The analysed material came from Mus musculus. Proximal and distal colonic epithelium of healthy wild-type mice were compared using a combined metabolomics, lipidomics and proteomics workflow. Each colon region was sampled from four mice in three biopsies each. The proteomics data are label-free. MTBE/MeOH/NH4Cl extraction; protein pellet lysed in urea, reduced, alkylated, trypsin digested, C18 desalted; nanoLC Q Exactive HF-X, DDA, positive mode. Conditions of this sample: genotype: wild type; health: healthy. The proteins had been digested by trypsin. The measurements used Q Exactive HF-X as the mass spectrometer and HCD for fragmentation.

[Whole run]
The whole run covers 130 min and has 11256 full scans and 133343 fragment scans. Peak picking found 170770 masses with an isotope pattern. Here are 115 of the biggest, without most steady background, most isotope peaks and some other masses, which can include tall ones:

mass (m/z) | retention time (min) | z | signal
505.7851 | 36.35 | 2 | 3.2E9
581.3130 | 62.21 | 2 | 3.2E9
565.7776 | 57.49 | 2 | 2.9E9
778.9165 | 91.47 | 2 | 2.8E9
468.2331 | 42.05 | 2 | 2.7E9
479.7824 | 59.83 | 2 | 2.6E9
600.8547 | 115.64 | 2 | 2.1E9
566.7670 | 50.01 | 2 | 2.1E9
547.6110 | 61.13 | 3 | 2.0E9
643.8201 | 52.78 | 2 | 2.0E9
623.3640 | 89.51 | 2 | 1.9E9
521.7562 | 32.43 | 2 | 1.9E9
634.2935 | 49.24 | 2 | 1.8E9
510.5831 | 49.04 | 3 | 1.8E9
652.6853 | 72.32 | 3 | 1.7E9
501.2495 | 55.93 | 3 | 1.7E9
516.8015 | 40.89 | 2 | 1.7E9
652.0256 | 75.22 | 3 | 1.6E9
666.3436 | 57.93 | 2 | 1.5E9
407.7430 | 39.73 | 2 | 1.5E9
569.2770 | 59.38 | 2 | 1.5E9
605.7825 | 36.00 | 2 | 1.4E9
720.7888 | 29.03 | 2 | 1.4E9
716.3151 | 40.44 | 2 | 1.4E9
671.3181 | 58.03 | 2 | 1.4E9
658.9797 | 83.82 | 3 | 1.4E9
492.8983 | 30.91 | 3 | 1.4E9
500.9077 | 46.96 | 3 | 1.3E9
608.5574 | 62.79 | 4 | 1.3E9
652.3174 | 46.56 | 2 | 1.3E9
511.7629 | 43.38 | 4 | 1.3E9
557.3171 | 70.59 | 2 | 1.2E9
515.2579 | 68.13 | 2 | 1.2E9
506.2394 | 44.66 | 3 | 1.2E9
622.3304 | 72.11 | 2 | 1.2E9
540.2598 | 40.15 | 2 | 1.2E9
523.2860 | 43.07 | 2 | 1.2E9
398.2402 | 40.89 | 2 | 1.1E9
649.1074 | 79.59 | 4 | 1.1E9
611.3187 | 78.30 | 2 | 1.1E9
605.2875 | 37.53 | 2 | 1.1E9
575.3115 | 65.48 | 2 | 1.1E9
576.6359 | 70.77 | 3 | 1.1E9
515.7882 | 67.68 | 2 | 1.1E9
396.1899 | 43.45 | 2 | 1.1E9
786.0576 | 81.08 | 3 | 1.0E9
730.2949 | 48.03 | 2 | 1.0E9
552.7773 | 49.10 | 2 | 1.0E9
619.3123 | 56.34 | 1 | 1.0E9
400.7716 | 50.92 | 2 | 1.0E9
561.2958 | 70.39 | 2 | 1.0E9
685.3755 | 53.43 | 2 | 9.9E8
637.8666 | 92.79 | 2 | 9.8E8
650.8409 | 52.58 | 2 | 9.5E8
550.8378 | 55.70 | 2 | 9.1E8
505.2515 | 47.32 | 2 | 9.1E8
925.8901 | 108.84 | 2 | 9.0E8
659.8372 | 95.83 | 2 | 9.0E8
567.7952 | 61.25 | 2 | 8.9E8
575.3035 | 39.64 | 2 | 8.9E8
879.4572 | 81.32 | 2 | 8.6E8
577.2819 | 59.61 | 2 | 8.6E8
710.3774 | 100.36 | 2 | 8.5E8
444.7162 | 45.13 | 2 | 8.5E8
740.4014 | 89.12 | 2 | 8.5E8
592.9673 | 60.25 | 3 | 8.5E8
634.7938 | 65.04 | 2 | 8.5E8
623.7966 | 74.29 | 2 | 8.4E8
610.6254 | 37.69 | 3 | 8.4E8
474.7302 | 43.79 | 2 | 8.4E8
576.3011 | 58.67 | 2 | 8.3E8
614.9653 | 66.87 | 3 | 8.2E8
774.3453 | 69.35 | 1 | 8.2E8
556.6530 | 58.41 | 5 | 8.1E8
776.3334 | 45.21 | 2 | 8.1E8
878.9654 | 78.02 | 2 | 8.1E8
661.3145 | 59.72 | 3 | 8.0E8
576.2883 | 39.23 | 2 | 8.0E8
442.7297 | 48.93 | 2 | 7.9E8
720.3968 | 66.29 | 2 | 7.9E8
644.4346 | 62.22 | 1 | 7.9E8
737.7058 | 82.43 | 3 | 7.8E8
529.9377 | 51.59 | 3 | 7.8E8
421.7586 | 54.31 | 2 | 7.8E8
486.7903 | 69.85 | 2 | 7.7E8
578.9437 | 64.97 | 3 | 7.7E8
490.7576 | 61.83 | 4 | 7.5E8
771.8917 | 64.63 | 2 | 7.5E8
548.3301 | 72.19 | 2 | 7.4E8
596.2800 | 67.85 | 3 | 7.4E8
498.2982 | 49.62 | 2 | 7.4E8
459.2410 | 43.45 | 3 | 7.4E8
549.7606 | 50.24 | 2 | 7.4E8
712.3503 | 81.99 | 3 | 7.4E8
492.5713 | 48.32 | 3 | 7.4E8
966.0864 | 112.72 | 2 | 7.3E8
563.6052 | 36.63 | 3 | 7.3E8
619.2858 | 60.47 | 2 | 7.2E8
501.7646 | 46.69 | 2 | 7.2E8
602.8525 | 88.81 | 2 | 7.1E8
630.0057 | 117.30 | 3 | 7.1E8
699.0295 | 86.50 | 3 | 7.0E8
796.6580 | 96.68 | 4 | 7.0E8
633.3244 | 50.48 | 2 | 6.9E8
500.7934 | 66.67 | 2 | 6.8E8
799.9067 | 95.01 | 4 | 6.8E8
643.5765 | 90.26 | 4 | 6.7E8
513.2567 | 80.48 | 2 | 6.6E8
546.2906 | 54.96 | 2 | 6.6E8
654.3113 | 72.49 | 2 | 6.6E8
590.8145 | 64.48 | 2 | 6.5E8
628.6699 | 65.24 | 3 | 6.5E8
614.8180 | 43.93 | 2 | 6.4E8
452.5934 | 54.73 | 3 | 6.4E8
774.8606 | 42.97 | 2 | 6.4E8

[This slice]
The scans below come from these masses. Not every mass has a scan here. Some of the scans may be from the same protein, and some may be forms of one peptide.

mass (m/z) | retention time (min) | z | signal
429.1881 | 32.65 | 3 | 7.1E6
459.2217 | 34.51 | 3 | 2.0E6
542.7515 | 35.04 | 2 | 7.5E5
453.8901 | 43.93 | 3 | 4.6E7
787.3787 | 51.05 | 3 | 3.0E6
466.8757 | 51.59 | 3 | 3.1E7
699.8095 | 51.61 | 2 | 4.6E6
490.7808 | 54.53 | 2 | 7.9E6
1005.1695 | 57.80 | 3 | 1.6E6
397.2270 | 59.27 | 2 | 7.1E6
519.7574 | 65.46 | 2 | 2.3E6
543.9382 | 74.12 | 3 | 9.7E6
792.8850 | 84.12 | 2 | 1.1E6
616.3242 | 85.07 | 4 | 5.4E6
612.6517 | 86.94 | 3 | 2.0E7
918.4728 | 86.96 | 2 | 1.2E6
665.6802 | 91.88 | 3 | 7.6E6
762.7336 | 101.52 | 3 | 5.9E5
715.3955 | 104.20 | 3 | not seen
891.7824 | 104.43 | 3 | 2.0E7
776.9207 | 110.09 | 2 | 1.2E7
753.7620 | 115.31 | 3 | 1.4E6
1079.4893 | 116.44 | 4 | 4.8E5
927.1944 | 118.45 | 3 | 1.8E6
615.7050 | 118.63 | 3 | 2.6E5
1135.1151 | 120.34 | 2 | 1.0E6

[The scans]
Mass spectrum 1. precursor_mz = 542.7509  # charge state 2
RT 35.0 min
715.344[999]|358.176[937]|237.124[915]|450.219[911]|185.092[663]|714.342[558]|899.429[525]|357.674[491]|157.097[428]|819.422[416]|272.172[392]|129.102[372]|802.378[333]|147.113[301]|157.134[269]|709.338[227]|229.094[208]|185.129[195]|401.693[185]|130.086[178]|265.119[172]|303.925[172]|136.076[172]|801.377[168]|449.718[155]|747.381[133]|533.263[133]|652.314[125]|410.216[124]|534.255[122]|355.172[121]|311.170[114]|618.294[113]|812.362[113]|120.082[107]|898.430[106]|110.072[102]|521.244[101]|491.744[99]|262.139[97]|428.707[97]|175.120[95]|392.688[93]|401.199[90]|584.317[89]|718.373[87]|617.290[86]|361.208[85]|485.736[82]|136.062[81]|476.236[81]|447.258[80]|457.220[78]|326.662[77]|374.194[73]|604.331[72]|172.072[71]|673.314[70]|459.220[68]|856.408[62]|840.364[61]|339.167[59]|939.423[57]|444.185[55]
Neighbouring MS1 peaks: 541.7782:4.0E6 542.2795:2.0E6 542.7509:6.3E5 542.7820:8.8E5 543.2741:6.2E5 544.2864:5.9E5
ID: unidentified

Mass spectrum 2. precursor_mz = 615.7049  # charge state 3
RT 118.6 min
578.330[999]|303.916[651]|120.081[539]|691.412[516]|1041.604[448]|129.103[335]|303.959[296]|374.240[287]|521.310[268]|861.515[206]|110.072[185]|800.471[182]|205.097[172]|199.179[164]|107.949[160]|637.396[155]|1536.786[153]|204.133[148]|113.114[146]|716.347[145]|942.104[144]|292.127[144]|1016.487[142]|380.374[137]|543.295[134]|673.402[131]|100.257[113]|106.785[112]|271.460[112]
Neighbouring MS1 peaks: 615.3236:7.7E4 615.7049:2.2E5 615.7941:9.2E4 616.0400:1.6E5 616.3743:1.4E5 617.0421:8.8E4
ID: FGSLPKVALAGLLGFGLGK 99%
Assignments: Imm-F (120.081); y1-H2O (129.103); y2 (204.133); b2 (205.097); b3 (292.127); y4 (374.240); y5 (521.310); y6 (578.330); y7 (691.412); b8 (800.471); y9 (861.515); b11 (1041.604)

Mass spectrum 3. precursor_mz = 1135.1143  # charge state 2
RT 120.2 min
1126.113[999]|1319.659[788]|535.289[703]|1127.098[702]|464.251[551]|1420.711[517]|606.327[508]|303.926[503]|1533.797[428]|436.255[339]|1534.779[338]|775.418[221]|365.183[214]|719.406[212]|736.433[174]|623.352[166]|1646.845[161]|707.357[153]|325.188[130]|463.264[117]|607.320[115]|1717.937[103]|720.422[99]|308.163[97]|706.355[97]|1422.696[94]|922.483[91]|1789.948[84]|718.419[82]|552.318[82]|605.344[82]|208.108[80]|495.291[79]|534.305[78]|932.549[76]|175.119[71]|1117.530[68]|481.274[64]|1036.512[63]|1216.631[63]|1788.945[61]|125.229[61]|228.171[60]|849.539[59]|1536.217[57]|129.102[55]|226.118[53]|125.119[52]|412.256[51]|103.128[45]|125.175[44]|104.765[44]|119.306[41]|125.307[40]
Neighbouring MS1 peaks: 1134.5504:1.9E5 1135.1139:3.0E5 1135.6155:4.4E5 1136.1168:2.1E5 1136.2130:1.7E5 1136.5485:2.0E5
ID: QPVGVAAIITPWNFPSAMITR 99%
Assignments: y1 (175.119); b2-H2O (208.108); b2 (226.118); b3-NH3 (308.163); b3 (325.188); b4-NH3 (365.183); b5-H2O (463.264); b5-NH3 (464.251); b5 (481.274); int(PVGVAA) (495.291); b6-H2O (534.305); b6-NH3 (535.289); b6 (552.318); b7-H2O (605.344); b7-NH3 (606.327); b7 (623.352); b8-H2O (718.419); b8-NH3 (719.406); b8 (736.433); y7 (775.418); y8 (922.483); b10-H2O (932.549); y9 (1036.512); prec-H2O++ (1126.113); y11 (1319.659); y12 (1420.711); y13 (1533.797); y14 (1646.845); y15 (1717.937); y16 (1788.945); y16 isotope (1789.948)

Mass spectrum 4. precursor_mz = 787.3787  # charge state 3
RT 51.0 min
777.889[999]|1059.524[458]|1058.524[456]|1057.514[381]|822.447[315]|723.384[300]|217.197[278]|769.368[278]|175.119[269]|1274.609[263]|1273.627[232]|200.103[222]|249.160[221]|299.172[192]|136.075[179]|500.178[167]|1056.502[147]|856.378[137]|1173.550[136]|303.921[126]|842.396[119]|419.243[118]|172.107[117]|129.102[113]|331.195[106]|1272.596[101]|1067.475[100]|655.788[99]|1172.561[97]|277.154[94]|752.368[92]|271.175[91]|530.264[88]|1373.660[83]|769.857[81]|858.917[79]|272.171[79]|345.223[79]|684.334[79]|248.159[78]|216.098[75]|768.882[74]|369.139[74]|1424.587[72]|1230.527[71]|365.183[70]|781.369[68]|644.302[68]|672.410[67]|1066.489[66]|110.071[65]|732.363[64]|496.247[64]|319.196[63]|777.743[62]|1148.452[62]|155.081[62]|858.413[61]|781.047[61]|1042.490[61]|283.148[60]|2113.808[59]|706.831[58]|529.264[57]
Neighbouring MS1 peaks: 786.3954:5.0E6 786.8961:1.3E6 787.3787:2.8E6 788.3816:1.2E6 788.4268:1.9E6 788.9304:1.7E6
ID: YLTEHPDPNNEN[Deamidated]IVGYNNKK 70%; alternatively YLTEHPDPNN[Deamidated]ENIVGYNNKK 15%
These differ only in where the modification sits.
Assignments (top candidate): Imm-H (110.071); y1-H2O (129.102); Imm-Y (136.075); a2 (249.160); b2 (277.154); b5 (644.302); b11++ (655.788); y6 (723.384); b13++ (769.857); prec-H2O+++ (781.369); y7 (822.447); b7 (856.378); y15++ (858.917); y18++ (1042.490); b9 (1067.475)

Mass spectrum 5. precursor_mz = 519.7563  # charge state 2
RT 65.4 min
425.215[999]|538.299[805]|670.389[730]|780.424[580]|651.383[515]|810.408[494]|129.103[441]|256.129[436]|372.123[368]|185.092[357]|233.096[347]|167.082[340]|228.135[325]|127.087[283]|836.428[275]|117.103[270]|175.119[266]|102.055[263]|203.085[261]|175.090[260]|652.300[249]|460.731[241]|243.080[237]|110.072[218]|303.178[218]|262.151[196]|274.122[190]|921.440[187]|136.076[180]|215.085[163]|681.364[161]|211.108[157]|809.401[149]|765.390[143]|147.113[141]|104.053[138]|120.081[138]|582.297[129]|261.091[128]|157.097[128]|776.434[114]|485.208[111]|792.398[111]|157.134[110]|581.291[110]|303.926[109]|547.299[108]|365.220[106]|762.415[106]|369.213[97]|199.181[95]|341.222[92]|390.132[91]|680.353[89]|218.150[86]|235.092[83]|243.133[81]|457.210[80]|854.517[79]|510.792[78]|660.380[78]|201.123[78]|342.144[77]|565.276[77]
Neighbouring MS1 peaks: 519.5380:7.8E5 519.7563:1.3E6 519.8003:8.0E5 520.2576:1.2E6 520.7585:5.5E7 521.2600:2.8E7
ID: AMALSFDQR 99%
Assignments: Imm-M (104.053); Imm-F (120.081); a2 (175.090); y1 (175.119); b2 (203.085); b3 (274.122); y2 (303.178); y4 (565.276); y5 (652.300); y6 (765.390); y7 (836.428)
Probably co-isolated: EMELIYSR (2+), giving b2 (261.091); y2 (262.151); b3 (390.132); y3 (425.215); y4 (538.299); y5 (651.383); y6 (780.424)

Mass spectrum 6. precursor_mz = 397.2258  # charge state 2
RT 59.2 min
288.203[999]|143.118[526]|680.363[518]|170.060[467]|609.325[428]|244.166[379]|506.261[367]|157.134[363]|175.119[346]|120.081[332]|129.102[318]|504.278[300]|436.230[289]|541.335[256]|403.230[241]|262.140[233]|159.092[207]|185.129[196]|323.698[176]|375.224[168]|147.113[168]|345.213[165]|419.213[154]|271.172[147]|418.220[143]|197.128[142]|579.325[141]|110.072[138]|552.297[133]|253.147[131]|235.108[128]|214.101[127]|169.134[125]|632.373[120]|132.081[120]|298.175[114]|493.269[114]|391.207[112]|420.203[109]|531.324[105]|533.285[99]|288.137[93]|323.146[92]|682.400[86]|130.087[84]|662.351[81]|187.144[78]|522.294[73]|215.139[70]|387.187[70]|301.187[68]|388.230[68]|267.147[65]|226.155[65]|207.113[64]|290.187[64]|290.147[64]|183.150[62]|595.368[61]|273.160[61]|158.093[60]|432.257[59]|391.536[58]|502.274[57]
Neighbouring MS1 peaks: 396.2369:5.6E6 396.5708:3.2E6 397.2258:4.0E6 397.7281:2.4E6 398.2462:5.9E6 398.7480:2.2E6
ID: IASFLDK 99%
Assignments: Imm-F (120.081); y1-H2O (129.102); y1-NH3 (130.087); y1 (147.113); a2 (157.134); b2 (185.129); a3 (244.166); y2 (262.140); y3 (375.224); y4-H2O (504.278); y4 (522.294); y5 (609.325); y6-H2O (662.351); y6 (680.363)
Probably co-isolated: QHGIPIPVTPK (3+), giving b3 (323.146); y3 (345.213); b4 (436.230); b5 (533.285); y5 (541.335)

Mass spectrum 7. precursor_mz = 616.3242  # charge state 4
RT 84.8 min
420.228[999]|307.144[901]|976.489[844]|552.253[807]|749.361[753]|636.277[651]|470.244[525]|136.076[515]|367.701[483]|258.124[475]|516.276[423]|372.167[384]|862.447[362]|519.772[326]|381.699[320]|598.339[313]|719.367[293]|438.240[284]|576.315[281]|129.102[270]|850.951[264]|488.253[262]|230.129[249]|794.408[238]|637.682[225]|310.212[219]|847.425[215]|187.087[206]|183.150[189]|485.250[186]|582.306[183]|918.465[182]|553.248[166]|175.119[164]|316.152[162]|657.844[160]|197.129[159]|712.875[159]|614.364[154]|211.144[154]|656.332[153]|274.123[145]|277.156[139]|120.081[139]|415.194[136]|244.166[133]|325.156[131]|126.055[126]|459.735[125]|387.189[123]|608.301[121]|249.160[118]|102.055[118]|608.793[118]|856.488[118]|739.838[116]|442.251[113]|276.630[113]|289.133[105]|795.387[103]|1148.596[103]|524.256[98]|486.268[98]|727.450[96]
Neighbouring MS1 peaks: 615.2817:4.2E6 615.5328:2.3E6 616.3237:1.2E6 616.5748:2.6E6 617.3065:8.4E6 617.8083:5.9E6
ID: REEHPLLYLYYEELKQNPK 99%
Assignments: Imm-E (102.055); y1-H2O (129.102); Imm-Y (136.076); y2 (244.166); b4++ (276.630); b5-H2O++ (316.152); b5++ (325.156); b6++ (381.699); b3 (415.194); b7++ (438.240); y4 (486.268); b8++ (519.772); a4 (524.256); b4 (552.253); b9++ (576.315); y5 (614.364); y15+++ (637.682); y10++ (656.332); b10++ (657.844); y11++ (712.875); y6 (727.450); y12++ (794.408); b12-NH3++ (795.387); y13++ (850.951); y7 (856.488); y9 (1148.596)
Probably co-isolated: AWNLIC[Carbamidomethyl]DVSR (2+), giving y1 (175.119); b2 (258.124); b3 (372.167); b4 (485.250); b5 (598.339); y5 (636.277); y6 (749.361); y7 (862.447); y8 (976.489)

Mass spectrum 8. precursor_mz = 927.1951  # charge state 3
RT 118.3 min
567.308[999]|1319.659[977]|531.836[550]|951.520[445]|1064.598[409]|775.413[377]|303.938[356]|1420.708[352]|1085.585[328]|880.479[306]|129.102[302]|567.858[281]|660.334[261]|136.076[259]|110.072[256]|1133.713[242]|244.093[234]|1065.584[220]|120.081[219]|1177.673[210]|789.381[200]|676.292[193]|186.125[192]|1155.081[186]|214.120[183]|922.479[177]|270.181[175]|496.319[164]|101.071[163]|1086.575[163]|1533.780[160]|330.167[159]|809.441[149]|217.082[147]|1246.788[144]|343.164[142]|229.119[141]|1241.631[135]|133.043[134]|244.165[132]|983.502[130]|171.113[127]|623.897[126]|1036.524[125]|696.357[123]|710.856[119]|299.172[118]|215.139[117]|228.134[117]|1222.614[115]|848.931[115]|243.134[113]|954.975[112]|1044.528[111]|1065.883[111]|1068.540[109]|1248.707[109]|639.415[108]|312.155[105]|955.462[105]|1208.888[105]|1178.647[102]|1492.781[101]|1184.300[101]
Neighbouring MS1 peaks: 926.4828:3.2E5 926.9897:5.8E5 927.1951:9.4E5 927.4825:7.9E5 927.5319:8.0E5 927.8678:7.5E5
Relative to scan 3, the neutral mass is about 510.35 Da heavier. The peaks in common include scan 3's y7, y8, y9, y11, y12 and y13. Shifted by that mass: that scan's b7 to 1133.713 (b12 here), b8 to 1246.788 (b13 here).
ID: GLVLKQPVGVAAIITPWNFPSAMITR 99%
Assignments: Imm-Q (101.071); Imm-F (120.081); b2 (171.113); y3-H2O++ (186.125); int(GVA) (228.134); b3 (270.181); int(GVAA) (299.172); b10++ (496.319); b11++ (531.836); b13++ (623.897); b6 (639.415); y11++ (660.334); y12++ (710.856); y7 (775.413); y8 (922.479); y9 (1036.524); b12 (1133.713); y10 (1222.614); b13 (1246.788); y11 (1319.659); y12 (1420.708); y13 (1533.780)
Probably co-isolated: NVFDEAILAALEPPEPK (2+), giving b2 (214.120); y2 (244.165); b6 (676.292); y6 (696.357); b7 (789.381); y7 (809.441); y8 (880.479); y9 (951.520); y10 (1064.598); y14 (1492.781)

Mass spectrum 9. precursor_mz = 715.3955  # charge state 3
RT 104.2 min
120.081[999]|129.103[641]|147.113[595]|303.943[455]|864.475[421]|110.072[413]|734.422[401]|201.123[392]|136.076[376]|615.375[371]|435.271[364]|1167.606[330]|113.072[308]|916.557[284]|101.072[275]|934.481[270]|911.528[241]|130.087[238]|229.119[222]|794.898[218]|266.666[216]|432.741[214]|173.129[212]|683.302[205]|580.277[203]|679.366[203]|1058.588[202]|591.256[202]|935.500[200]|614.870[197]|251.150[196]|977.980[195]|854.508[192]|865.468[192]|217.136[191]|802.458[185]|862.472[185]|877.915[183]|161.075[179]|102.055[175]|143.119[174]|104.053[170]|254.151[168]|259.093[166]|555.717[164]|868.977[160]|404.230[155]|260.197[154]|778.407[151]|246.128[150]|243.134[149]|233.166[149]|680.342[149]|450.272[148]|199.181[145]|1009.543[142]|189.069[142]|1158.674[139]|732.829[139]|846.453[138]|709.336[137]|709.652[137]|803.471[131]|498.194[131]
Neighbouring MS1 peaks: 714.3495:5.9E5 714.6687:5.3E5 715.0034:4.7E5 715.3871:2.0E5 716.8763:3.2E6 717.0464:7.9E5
ID: HLALPFQGIGTFQGQVGFVK 99%
Assignments: Imm-Q (101.072); Imm-H (110.072); Imm-F (120.081); y1-H2O (129.103); y1-NH3 (130.087); y1 (147.113); b2 (251.150); b5++ (266.666); b7++ (404.230); b8++ (432.741); b4 (435.271); y4 (450.272); y7 (734.422); b8-H2O (846.453); y8 (862.472); b8 (864.475); y9 (1009.543); y11 (1167.606)

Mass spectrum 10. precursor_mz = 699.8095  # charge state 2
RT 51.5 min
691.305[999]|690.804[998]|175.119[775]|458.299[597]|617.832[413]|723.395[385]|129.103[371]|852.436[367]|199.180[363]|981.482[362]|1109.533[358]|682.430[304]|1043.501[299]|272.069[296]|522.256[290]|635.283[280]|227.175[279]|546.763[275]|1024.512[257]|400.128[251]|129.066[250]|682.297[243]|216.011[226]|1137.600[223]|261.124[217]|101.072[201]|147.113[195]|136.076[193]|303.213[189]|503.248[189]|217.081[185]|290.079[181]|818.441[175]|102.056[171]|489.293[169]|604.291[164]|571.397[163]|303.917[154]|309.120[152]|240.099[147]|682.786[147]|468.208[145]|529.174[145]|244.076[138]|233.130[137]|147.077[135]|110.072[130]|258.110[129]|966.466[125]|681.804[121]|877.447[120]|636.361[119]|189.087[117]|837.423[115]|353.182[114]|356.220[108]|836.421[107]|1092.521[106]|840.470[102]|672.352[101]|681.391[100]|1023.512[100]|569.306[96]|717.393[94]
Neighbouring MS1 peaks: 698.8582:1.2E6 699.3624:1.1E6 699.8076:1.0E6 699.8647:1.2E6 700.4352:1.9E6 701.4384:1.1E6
ID: EC[Carbamidomethyl]QEESFWKR 99%
Assignments: Imm-Q (101.072); a1 (102.056); y1 (175.119); int(ES-CO) (189.087); int(ES) (217.081); int(QE-H2O) (240.099); int(QE) (258.110); b2-H2O (272.069); b2 (290.079); y2 (303.213); b3-H2O (400.128); y3 (489.293); b4-H2O (529.174); y8-NH3++ (546.763); y9++ (635.283); y4 (636.361); prec-H2O++ (690.804); prec-NH3++ (691.305); y5 (723.395); y6 (852.436); y7 (981.482); y8-NH3 (1092.521); y8 (1109.533)

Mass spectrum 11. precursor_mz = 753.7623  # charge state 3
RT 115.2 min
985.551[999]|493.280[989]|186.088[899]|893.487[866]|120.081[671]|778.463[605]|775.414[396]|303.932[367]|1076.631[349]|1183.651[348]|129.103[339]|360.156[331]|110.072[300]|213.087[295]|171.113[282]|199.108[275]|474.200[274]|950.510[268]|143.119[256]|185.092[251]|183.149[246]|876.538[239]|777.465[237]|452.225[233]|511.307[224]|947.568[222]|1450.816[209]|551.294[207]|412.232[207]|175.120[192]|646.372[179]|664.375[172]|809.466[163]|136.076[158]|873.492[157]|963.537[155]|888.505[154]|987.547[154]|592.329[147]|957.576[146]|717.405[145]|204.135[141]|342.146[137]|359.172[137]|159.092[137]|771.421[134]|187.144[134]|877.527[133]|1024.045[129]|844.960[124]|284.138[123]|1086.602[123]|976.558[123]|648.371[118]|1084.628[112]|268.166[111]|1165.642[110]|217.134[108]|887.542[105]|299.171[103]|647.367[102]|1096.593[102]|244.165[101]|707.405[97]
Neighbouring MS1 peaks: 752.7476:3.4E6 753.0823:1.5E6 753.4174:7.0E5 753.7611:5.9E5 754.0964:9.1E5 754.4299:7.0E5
ID: ANIPWKVPGLPTPIENMILR 99%
Assignments: Imm-W (159.092); y1 (175.120); b2 (186.088); int(PGL) (268.166); b3 (299.171); int(NMI) (359.172); int(PWK) (412.232); y8++ (493.280); int(PWKV) (511.307); y10++ (592.329); y5 (646.372); y6 (775.414); b7 (809.466); y7 (888.505); b9 (963.537); y8 (985.551); b10 (1076.631); y9 (1086.602); y10-H2O (1165.642); y10 (1183.651); y13 (1450.816)

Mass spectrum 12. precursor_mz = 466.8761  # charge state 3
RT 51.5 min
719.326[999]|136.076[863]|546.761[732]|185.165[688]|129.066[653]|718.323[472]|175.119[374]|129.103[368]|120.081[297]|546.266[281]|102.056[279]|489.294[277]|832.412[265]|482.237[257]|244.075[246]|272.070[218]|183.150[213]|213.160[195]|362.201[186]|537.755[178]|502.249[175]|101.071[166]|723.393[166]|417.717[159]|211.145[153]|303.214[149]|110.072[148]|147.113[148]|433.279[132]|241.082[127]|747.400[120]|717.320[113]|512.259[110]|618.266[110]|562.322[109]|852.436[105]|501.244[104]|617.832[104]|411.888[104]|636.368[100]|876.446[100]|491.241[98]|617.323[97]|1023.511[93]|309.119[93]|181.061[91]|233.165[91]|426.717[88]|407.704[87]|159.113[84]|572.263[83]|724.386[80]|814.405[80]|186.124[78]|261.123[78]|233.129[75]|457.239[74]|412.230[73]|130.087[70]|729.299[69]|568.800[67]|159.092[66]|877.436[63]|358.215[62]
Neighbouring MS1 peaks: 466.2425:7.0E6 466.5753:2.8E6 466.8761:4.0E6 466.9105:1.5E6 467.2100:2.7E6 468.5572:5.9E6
The same neutral mass as scan 10, at another charge and at about the same time. Recurring here: that scan's y1, y2, y3, y4, y5 and y6.
ID: EC[Carbamidomethyl]QEESFWKR 99%
Assignments: Imm-Q (101.071); a1 (102.056); Imm-F (120.081); Imm-W (159.092); y1 (175.119); b2-H2O (272.070); y2 (303.214); y5++ (362.201); y6-H2O++ (417.717); y7-H2O++ (482.237); y3 (489.294); y7++ (491.241); y8-H2O++ (546.266); y8-NH3++ (546.761); y4 (636.368); y5 (723.393); y6 (852.436)

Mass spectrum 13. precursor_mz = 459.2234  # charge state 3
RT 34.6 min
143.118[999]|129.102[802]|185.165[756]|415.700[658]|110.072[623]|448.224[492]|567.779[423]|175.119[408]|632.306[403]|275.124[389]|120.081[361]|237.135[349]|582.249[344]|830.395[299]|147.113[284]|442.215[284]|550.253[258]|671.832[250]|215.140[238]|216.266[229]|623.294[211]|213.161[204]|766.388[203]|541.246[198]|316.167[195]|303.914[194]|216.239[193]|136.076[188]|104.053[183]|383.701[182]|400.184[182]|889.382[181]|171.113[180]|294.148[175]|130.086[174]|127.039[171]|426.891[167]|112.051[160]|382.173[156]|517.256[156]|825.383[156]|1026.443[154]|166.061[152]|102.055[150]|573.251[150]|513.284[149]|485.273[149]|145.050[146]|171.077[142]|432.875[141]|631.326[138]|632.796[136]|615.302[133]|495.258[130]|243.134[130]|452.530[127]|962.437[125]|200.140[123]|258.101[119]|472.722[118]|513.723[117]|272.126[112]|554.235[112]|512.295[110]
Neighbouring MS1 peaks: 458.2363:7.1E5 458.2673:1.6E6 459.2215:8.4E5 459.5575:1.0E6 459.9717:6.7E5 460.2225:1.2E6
ID: IVHHTSFEMM[Oxidation]K 90%; alternatively IVHHTSFEM[Oxidation]MK 10%
These differ only in where the modification sits.
Assignments (top candidate): Imm-E (102.055); Imm-M (104.053); Imm-H (110.072); Imm-F (120.081); y1-H2O (129.102); y1-NH3 (130.086); y1 (147.113); a2 (185.165); b2 (213.161); y2 (294.148); y8++ (513.723); y9-CH4SO++ (550.253); y4 (554.235); y9-H2O++ (573.251); y9++ (582.249); y7-CH4SO (825.383); y7 (889.382); y8-CH4SO (962.437); y8 (1026.443)

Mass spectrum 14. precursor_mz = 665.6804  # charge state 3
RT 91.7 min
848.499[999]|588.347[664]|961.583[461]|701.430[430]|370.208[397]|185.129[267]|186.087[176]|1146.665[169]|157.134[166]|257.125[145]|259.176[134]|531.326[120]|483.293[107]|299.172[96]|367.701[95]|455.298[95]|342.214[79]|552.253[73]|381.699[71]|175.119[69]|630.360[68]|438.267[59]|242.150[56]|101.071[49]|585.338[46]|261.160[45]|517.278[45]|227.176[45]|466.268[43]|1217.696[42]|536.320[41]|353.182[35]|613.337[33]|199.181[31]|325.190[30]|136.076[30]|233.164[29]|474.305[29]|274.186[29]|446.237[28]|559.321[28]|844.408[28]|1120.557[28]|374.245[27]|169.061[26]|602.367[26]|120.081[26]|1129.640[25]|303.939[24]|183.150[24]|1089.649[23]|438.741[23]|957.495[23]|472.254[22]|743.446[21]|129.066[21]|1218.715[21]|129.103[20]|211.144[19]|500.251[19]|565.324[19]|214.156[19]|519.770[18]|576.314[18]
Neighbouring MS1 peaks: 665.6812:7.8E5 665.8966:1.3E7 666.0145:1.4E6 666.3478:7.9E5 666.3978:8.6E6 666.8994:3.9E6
Compared with scan 7, this peptide measures about 467.25 Da lighter. The peaks in common include scan 7's b4, b6++, b8++ and b9++.
ID: REEHPLLYLYYEELK 90%
Assignments: y1-H2O (129.103); Imm-Y (136.076); b6++ (381.699); b8++ (519.770); b4 (552.253); b9++ (576.314); y6 (844.408); y7 (957.495); y8 (1120.557)
Probably co-isolated: LAGQIFLGGSIVR (2+), giving y1 (175.119); b2 (185.129); b3 (242.150); y2 (274.186); b4 (370.208); y4 (474.305); b5 (483.293); y5 (531.326); y6 (588.347); b6 (630.360); y7 (701.430); b7 (743.446); y8 (848.499); y9 (961.583); y10 (1089.649); y11 (1146.665); y12 (1217.696)

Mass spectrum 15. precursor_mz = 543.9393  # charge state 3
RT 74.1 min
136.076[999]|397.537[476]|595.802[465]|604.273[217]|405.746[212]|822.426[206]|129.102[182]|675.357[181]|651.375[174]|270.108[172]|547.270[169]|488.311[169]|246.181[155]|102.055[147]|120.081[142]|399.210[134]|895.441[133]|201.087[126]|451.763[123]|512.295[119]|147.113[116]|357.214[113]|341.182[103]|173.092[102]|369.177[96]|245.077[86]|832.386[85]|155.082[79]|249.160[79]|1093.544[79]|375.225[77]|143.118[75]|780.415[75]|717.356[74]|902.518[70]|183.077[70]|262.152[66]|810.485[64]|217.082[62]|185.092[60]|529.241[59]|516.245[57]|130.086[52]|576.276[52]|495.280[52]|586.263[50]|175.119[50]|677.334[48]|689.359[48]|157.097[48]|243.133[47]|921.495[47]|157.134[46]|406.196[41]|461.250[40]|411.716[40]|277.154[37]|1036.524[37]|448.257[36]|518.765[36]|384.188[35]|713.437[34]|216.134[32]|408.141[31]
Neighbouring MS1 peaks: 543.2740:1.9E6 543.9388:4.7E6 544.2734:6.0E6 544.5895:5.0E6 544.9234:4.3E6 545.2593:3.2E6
ID: EGSKYGIDEYLEVK 99%
Assignments: a1 (102.055); y1-H2O (129.102); y1-NH3 (130.086); Imm-Y (136.076); y1 (147.113); y2 (246.181); y3-H2O (357.214); y3 (375.225); b4-H2O (384.188); int(EYL) (406.196); int(DEY) (408.141); y4 (488.311); b6-H2O (604.273); y5 (651.375); b7-H2O (717.356); y6 (780.415); b8-H2O (832.386); y7 (895.441)

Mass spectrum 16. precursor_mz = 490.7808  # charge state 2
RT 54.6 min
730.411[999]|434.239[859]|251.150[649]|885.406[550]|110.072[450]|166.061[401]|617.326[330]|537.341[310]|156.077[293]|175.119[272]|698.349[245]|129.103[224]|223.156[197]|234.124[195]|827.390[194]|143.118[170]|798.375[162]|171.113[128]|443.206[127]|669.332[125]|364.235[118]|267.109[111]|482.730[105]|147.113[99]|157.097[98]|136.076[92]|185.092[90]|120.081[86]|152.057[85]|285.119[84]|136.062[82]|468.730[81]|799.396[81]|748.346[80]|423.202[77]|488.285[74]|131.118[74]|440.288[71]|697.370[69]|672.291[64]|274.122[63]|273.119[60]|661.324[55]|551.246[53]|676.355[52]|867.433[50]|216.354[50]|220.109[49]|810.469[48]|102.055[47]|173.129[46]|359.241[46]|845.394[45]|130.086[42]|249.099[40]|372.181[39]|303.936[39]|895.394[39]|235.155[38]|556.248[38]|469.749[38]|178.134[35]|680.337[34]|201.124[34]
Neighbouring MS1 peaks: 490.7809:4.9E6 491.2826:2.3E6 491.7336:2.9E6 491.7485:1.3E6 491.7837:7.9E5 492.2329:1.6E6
ID: IHLEELAR 99%
Assignments: Imm-E (102.055); Imm-H (110.072); y1 (175.119); a2 (223.156); b2 (251.150); y3 (359.241); b3 (364.235); y7++ (434.239); y4 (488.285); y5 (617.326); y6 (730.411)

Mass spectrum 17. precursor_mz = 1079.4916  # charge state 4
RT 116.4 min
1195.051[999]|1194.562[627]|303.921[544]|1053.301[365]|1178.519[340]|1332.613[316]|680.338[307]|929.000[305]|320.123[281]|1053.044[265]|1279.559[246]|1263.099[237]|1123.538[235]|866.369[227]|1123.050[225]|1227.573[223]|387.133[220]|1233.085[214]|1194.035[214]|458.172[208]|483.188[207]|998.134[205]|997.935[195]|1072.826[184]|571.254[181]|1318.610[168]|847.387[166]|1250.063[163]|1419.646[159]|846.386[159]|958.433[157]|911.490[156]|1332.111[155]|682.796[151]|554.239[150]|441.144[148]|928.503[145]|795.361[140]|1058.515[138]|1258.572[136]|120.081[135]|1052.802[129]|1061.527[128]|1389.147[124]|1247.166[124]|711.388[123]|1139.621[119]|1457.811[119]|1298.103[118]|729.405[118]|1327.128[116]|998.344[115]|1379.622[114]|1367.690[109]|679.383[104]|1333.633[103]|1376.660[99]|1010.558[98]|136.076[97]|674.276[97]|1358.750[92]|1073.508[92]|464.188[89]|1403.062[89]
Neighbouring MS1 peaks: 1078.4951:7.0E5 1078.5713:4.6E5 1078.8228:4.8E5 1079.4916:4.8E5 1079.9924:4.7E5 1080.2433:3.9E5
ID: FTVKDC[Carbamidomethyl]DPNTGEIDEEGYEDEYVLEDLEVTVADHIQK 90%
Assignments: Imm-F (120.081); Imm-Y (136.076); b12-NH3++ (674.276); b12++ (682.796); y6 (711.388); b7 (866.369); y8 (911.490); y9 (1010.558); y18++ (1058.515); y19++ (1123.050); y10 (1139.621); b10 (1178.519); y21++ (1233.085); y12 (1367.690); y24++ (1419.646)

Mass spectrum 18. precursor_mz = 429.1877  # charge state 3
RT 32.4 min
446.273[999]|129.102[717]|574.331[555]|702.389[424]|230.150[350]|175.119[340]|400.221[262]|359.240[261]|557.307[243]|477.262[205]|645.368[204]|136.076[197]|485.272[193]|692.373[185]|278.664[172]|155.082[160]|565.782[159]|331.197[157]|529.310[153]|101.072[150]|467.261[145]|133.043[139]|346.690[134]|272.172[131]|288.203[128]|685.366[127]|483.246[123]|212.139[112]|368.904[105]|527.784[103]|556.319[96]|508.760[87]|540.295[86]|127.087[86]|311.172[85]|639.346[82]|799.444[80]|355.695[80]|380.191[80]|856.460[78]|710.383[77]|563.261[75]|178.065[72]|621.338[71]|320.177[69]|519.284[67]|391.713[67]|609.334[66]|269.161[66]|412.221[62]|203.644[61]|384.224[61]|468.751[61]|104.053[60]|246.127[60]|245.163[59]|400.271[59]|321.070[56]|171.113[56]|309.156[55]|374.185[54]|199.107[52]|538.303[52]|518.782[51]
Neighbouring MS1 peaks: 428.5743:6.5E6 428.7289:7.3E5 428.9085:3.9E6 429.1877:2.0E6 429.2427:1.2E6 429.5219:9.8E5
ID: C[Carbamidomethyl]C[Carbamidomethyl]C[Carbamidomethyl]IYEKPR 99%
Assignments: a1 (133.043); Imm-Y (136.076); y1 (175.119); y2 (272.172); b2 (321.070); y5++ (346.690); y3 (400.271); y7++ (483.246); y4 (529.310); y8++ (563.261); y5 (692.373)
Probably co-isolated: TKTPGPGAQSALR (3+), giving b2 (230.150); y2 (288.203); b3 (331.197); y3 (359.240); y4 (446.273); b5 (485.272); y5 (574.331); b7 (639.346); y6 (645.368); y7 (702.389); b8 (710.383); y8 (799.444); y9 (856.460)

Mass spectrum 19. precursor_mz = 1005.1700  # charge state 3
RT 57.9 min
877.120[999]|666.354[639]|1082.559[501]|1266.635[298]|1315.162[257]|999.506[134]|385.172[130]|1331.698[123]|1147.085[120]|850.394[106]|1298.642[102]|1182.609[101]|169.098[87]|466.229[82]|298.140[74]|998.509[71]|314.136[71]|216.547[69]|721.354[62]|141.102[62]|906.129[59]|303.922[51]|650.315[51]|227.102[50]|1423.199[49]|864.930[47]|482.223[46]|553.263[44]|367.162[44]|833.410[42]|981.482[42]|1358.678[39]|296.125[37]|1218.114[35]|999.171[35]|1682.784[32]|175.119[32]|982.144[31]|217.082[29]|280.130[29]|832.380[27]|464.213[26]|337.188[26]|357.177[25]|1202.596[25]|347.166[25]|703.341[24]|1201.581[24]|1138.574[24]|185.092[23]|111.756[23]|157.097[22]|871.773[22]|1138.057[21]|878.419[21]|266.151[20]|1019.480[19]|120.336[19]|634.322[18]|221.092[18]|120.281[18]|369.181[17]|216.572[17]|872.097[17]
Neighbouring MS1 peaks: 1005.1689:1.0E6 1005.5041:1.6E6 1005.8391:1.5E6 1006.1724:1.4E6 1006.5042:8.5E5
ID: APESPPAAEPAPAVGPAGDPC[Carbamidomethyl]PPRQPQPVR 90%
Assignments: a2 (141.102); int(VG) (157.097); b2 (169.098); y1 (175.119); int(SP) (185.092); int(ES) (217.082); int(PE) (227.102); int(PPA) (266.151); b3-H2O (280.130); int(PES-H2O) (296.125); b3 (298.140); int(PES) (314.136); int(PPAA) (337.188); a4 (357.177); b4-H2O (367.162); b4 (385.172); b5-H2O (464.213); int(PPAAE) (466.229); b5 (482.223); b7 (650.315); y11++ (666.354); b8-H2O (703.341); b8 (721.354); b9-H2O (832.380); b9 (850.394); y16++ (864.930); y27+++ (906.129); y19++ (998.509); prec-H2O+++ (999.171); prec-NH3+++ (999.506); y21++ (1082.559); y22-H2O++ (1138.057); y22-NH3++ (1138.574); y22++ (1147.085); y23++ (1182.609); y24++ (1218.114); y25++ (1266.635); y26++ (1315.162); y11 (1331.698); y27++ (1358.678); y28++ (1423.199); b19 (1682.784)

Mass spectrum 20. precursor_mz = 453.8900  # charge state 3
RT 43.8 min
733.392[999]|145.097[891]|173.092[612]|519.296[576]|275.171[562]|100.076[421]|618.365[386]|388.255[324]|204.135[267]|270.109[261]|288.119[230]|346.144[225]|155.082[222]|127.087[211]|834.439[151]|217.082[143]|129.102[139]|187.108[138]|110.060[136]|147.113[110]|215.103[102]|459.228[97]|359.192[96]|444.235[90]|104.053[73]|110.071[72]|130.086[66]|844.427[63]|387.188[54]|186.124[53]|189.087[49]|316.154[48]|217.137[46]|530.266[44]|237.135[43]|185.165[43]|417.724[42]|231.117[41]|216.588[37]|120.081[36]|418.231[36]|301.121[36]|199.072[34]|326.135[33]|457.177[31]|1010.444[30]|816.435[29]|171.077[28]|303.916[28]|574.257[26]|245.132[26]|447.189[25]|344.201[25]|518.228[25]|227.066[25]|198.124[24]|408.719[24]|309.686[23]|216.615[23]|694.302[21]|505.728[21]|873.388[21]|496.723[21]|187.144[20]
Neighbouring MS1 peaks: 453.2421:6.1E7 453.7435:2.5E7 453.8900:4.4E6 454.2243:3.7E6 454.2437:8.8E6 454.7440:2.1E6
Relative to scan 13, the neutral mass is about 16.00 Da lighter. Shared peaks include that scan's y1. Shifted by that mass, divided by the ion's charge: that scan's y7 to 873.388, y8 to 1010.444, y8++ to 505.728, y9++ to 574.257.
ID: IVHHTSFEMMK 90%
Assignments: Imm-M (104.053); Imm-H (110.071); Imm-F (120.081); y1-H2O (129.102); y1-NH3 (130.086); y1 (147.113); a2 (185.165); y8-H2O++ (496.723); y8++ (505.728); y9++ (574.257); y7 (873.388); y8 (1010.444)

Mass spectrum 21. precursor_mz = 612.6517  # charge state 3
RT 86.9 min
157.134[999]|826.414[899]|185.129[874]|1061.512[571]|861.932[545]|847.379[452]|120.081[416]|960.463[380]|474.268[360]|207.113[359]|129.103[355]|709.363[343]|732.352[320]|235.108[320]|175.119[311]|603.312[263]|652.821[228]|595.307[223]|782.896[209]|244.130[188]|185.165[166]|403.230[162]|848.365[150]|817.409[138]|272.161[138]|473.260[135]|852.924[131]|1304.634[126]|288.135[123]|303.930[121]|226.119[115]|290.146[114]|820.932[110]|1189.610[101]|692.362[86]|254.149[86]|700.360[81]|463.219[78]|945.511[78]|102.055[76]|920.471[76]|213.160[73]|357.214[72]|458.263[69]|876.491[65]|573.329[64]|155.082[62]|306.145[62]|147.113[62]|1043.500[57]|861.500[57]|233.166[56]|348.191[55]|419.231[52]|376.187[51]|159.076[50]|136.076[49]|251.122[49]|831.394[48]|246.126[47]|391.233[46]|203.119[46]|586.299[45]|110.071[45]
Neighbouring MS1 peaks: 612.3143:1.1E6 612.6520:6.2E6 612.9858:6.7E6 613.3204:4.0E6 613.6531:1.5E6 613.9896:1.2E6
Compared with scan 6, the neutral mass is about 1042.50 Da heavier. The peaks in common include scan 6's b2. Moved by the same mass: that scan's y1 to 1189.610 (y10 here), y2 to 1304.634 (y11 here).
ID: IASFLDKTLDEEALDR 99%
Assignments: Imm-E (102.055); Imm-F (120.081); a2 (157.134); int(AS) (159.076); y1 (175.119); b2 (185.129); int(SF-CO) (207.113); int(SF) (235.108); int(DK) (244.130); b3-H2O (254.149); b3 (272.161); int(ASF-H2O) (288.135); y2 (290.146); int(ASF) (306.145); int(SFL) (348.191); int(LDK) (357.214); int(FLD) (376.187); a4 (391.233); y3 (403.230); b4 (419.231); int(LDKT) (458.263); int(SFLD) (463.219); y4 (474.268); y10-H2O++ (586.299); y10++ (595.307); y5 (603.312); y11++ (652.821); y12-H2O++ (700.360); y12++ (709.363); y6 (732.352); y13++ (782.896); y14-H2O++ (817.409); y14++ (826.414); y7 (847.379); y15-H2O++ (852.924); y15++ (861.932); b8 (876.491); y8 (960.463); y9-H2O (1043.500); y9 (1061.512); y10 (1189.610); y11 (1304.634)

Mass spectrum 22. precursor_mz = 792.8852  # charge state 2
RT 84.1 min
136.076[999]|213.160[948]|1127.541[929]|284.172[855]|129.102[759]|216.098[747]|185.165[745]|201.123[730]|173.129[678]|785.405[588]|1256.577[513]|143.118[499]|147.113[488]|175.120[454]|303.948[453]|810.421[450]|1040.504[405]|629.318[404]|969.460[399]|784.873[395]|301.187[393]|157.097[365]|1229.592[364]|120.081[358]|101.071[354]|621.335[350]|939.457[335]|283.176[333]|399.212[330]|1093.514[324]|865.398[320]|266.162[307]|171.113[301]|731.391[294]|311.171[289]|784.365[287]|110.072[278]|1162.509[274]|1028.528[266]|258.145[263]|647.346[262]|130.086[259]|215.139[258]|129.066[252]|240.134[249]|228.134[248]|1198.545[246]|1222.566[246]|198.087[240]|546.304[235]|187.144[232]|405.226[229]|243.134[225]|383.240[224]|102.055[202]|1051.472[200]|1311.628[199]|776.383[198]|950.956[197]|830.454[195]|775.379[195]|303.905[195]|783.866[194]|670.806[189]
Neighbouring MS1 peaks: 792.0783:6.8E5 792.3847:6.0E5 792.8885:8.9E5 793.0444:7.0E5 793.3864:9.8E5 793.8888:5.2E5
ID: EQTGSIC[Carbamidomethyl]QYLVMR 55%
Assignments: Imm-Q (101.071); a1 (102.055); Imm-Y (136.076); y1 (175.120); y3 (405.226); prec-H2O++ (783.866); prec-NH3++ (784.365); prec-NH3++ isotope (784.873); y7 (969.460); b10-H2O (1162.509)

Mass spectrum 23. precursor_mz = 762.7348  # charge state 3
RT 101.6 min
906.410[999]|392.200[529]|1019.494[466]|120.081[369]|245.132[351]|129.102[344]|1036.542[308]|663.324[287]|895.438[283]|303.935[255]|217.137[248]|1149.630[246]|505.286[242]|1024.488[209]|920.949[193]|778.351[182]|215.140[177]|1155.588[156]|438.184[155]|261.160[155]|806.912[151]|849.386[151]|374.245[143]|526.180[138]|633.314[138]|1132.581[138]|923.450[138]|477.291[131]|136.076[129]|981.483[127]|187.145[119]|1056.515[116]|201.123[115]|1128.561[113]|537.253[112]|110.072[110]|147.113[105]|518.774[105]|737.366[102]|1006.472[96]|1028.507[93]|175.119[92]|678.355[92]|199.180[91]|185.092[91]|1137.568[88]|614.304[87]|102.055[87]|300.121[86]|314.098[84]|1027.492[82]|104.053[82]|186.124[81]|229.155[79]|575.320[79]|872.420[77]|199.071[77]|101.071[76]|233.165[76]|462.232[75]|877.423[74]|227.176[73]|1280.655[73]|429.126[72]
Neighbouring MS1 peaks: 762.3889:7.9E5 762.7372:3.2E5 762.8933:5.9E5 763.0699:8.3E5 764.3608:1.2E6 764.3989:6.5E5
ID: TLLGSHGQELLIEGTSLVC[Carbamidomethyl]MK 99%
Assignments: Imm-Q (101.071); Imm-E (102.055); Imm-M (104.053); Imm-H (110.072); y1-H2O (129.102); y1 (147.113); a2 (187.145); b2 (215.140); y3 (438.184); b9++ (462.232); b10++ (518.774); y4 (537.253); b11++ (575.320); y5-NH3 (633.314); y6 (737.366); y8-H2O (877.423); y8 (895.438); b9 (923.450); y9-H2O (1006.472); y9 (1024.488); b10 (1036.542); y10 (1137.568); b11 (1149.630)
Probably co-isolated: MLFLLGADGGC[Carbamidomethyl]ITR (2+), giving y1 (175.119); b2 (245.132); b3 (392.200); b4 (505.286); y6 (663.324); y7 (778.351); y8 (849.386); y9 (906.410); y10 (1019.494); y11 (1132.581)

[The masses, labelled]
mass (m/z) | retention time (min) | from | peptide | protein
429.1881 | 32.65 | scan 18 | C[Carbamidomethyl]C[Carbamidomethyl]C[Carbamidomethyl]IYEKPR | Ppp1r11
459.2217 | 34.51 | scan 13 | IVHHTSFEMM[Oxidation]K (site uncertain) | Sult1b1
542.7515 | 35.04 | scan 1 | no label | -
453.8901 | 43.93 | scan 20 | IVHHTSFEMMK | Sult1b1
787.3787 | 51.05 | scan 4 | YLTEHPDPNNEN[Deamidated]IVGYNNKK (uncertain) | Prpf8, if the peptide is right
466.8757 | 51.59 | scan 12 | EC[Carbamidomethyl]QEESFWKR | Ociad2
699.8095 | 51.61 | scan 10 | EC[Carbamidomethyl]QEESFWKR | Ociad2
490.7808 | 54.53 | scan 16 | IHLEELAR | Pepd
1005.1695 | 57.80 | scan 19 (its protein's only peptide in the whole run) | APESPPAAEPAPAVGPAGDPC[Carbamidomethyl]PPRQPQPVR | Polr2m (rests on one peptide)
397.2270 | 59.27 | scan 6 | IASFLDK | Sult1b1
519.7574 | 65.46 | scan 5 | AMALSFDQR | Lrba
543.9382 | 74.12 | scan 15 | EGSKYGIDEYLEVK | Aldh5a1
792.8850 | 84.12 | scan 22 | EQTGSIC[Carbamidomethyl]QYLVMR (uncertain) | Pnpla2, if the peptide is right
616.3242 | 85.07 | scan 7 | REEHPLLYLYYEELKQNPK | Sult1b1
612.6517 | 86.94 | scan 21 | IASFLDKTLDEEALDR | Sult1b1
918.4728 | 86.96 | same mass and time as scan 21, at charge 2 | IASFLDKTLDEEALDR | Sult1b1
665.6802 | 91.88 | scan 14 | REEHPLLYLYYEELK | Sult1b1
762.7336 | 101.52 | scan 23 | TLLGSHGQELLIEGTSLVC[Carbamidomethyl]MK | Lrba
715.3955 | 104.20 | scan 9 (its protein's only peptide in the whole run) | HLALPFQGIGTFQGQVGFVK | Akap7 (rests on one peptide)
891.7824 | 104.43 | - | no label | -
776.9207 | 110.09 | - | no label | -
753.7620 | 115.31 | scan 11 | ANIPWKVPGLPTPIENMILR | Prpf8
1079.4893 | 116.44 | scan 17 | FTVKDC[Carbamidomethyl]DPNTGEIDEEGYEDEYVLEDLEVTVADHIQK | Copg1
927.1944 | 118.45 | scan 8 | GLVLKQPVGVAAIITPWNFPSAMITR | Aldh5a1
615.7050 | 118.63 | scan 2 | FGSLPKVALAGLLGFGLGK | Ociad2
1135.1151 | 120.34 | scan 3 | QPVGVAAIITPWNFPSAMITR | Aldh5a1

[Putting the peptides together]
- Scans 2, 10 and 12: 2 peptides of OCIA domain-containing protein 2 (Ociad2, Q9D8W7). These scans cover residues 45-54 and 81-99 of its 154 residues.
- Scans 3, 8 and 15: 3 peptides of Succinate-semialdehyde dehydrogenase, mitochondrial (Aldh5a1, Q8BWF0). These scans cover residues 176-201 and 503-516 of its 523 residues.
- Scans 5 and 23: 2 peptides of Lipopolysaccharide-responsive and beige-like anchor protein (Lrba, Q9ESE1). These scans cover residues 1829-1849 and 2819-2827 of its 2856 residues.
- Scans 6, 7, 13, 14, 20 and 21: 5 peptides of Sulfotransferase 1B1 (Sult1b1, Q9QWG7). These scans cover residues 184-202 and 208-234 of its 299 residues.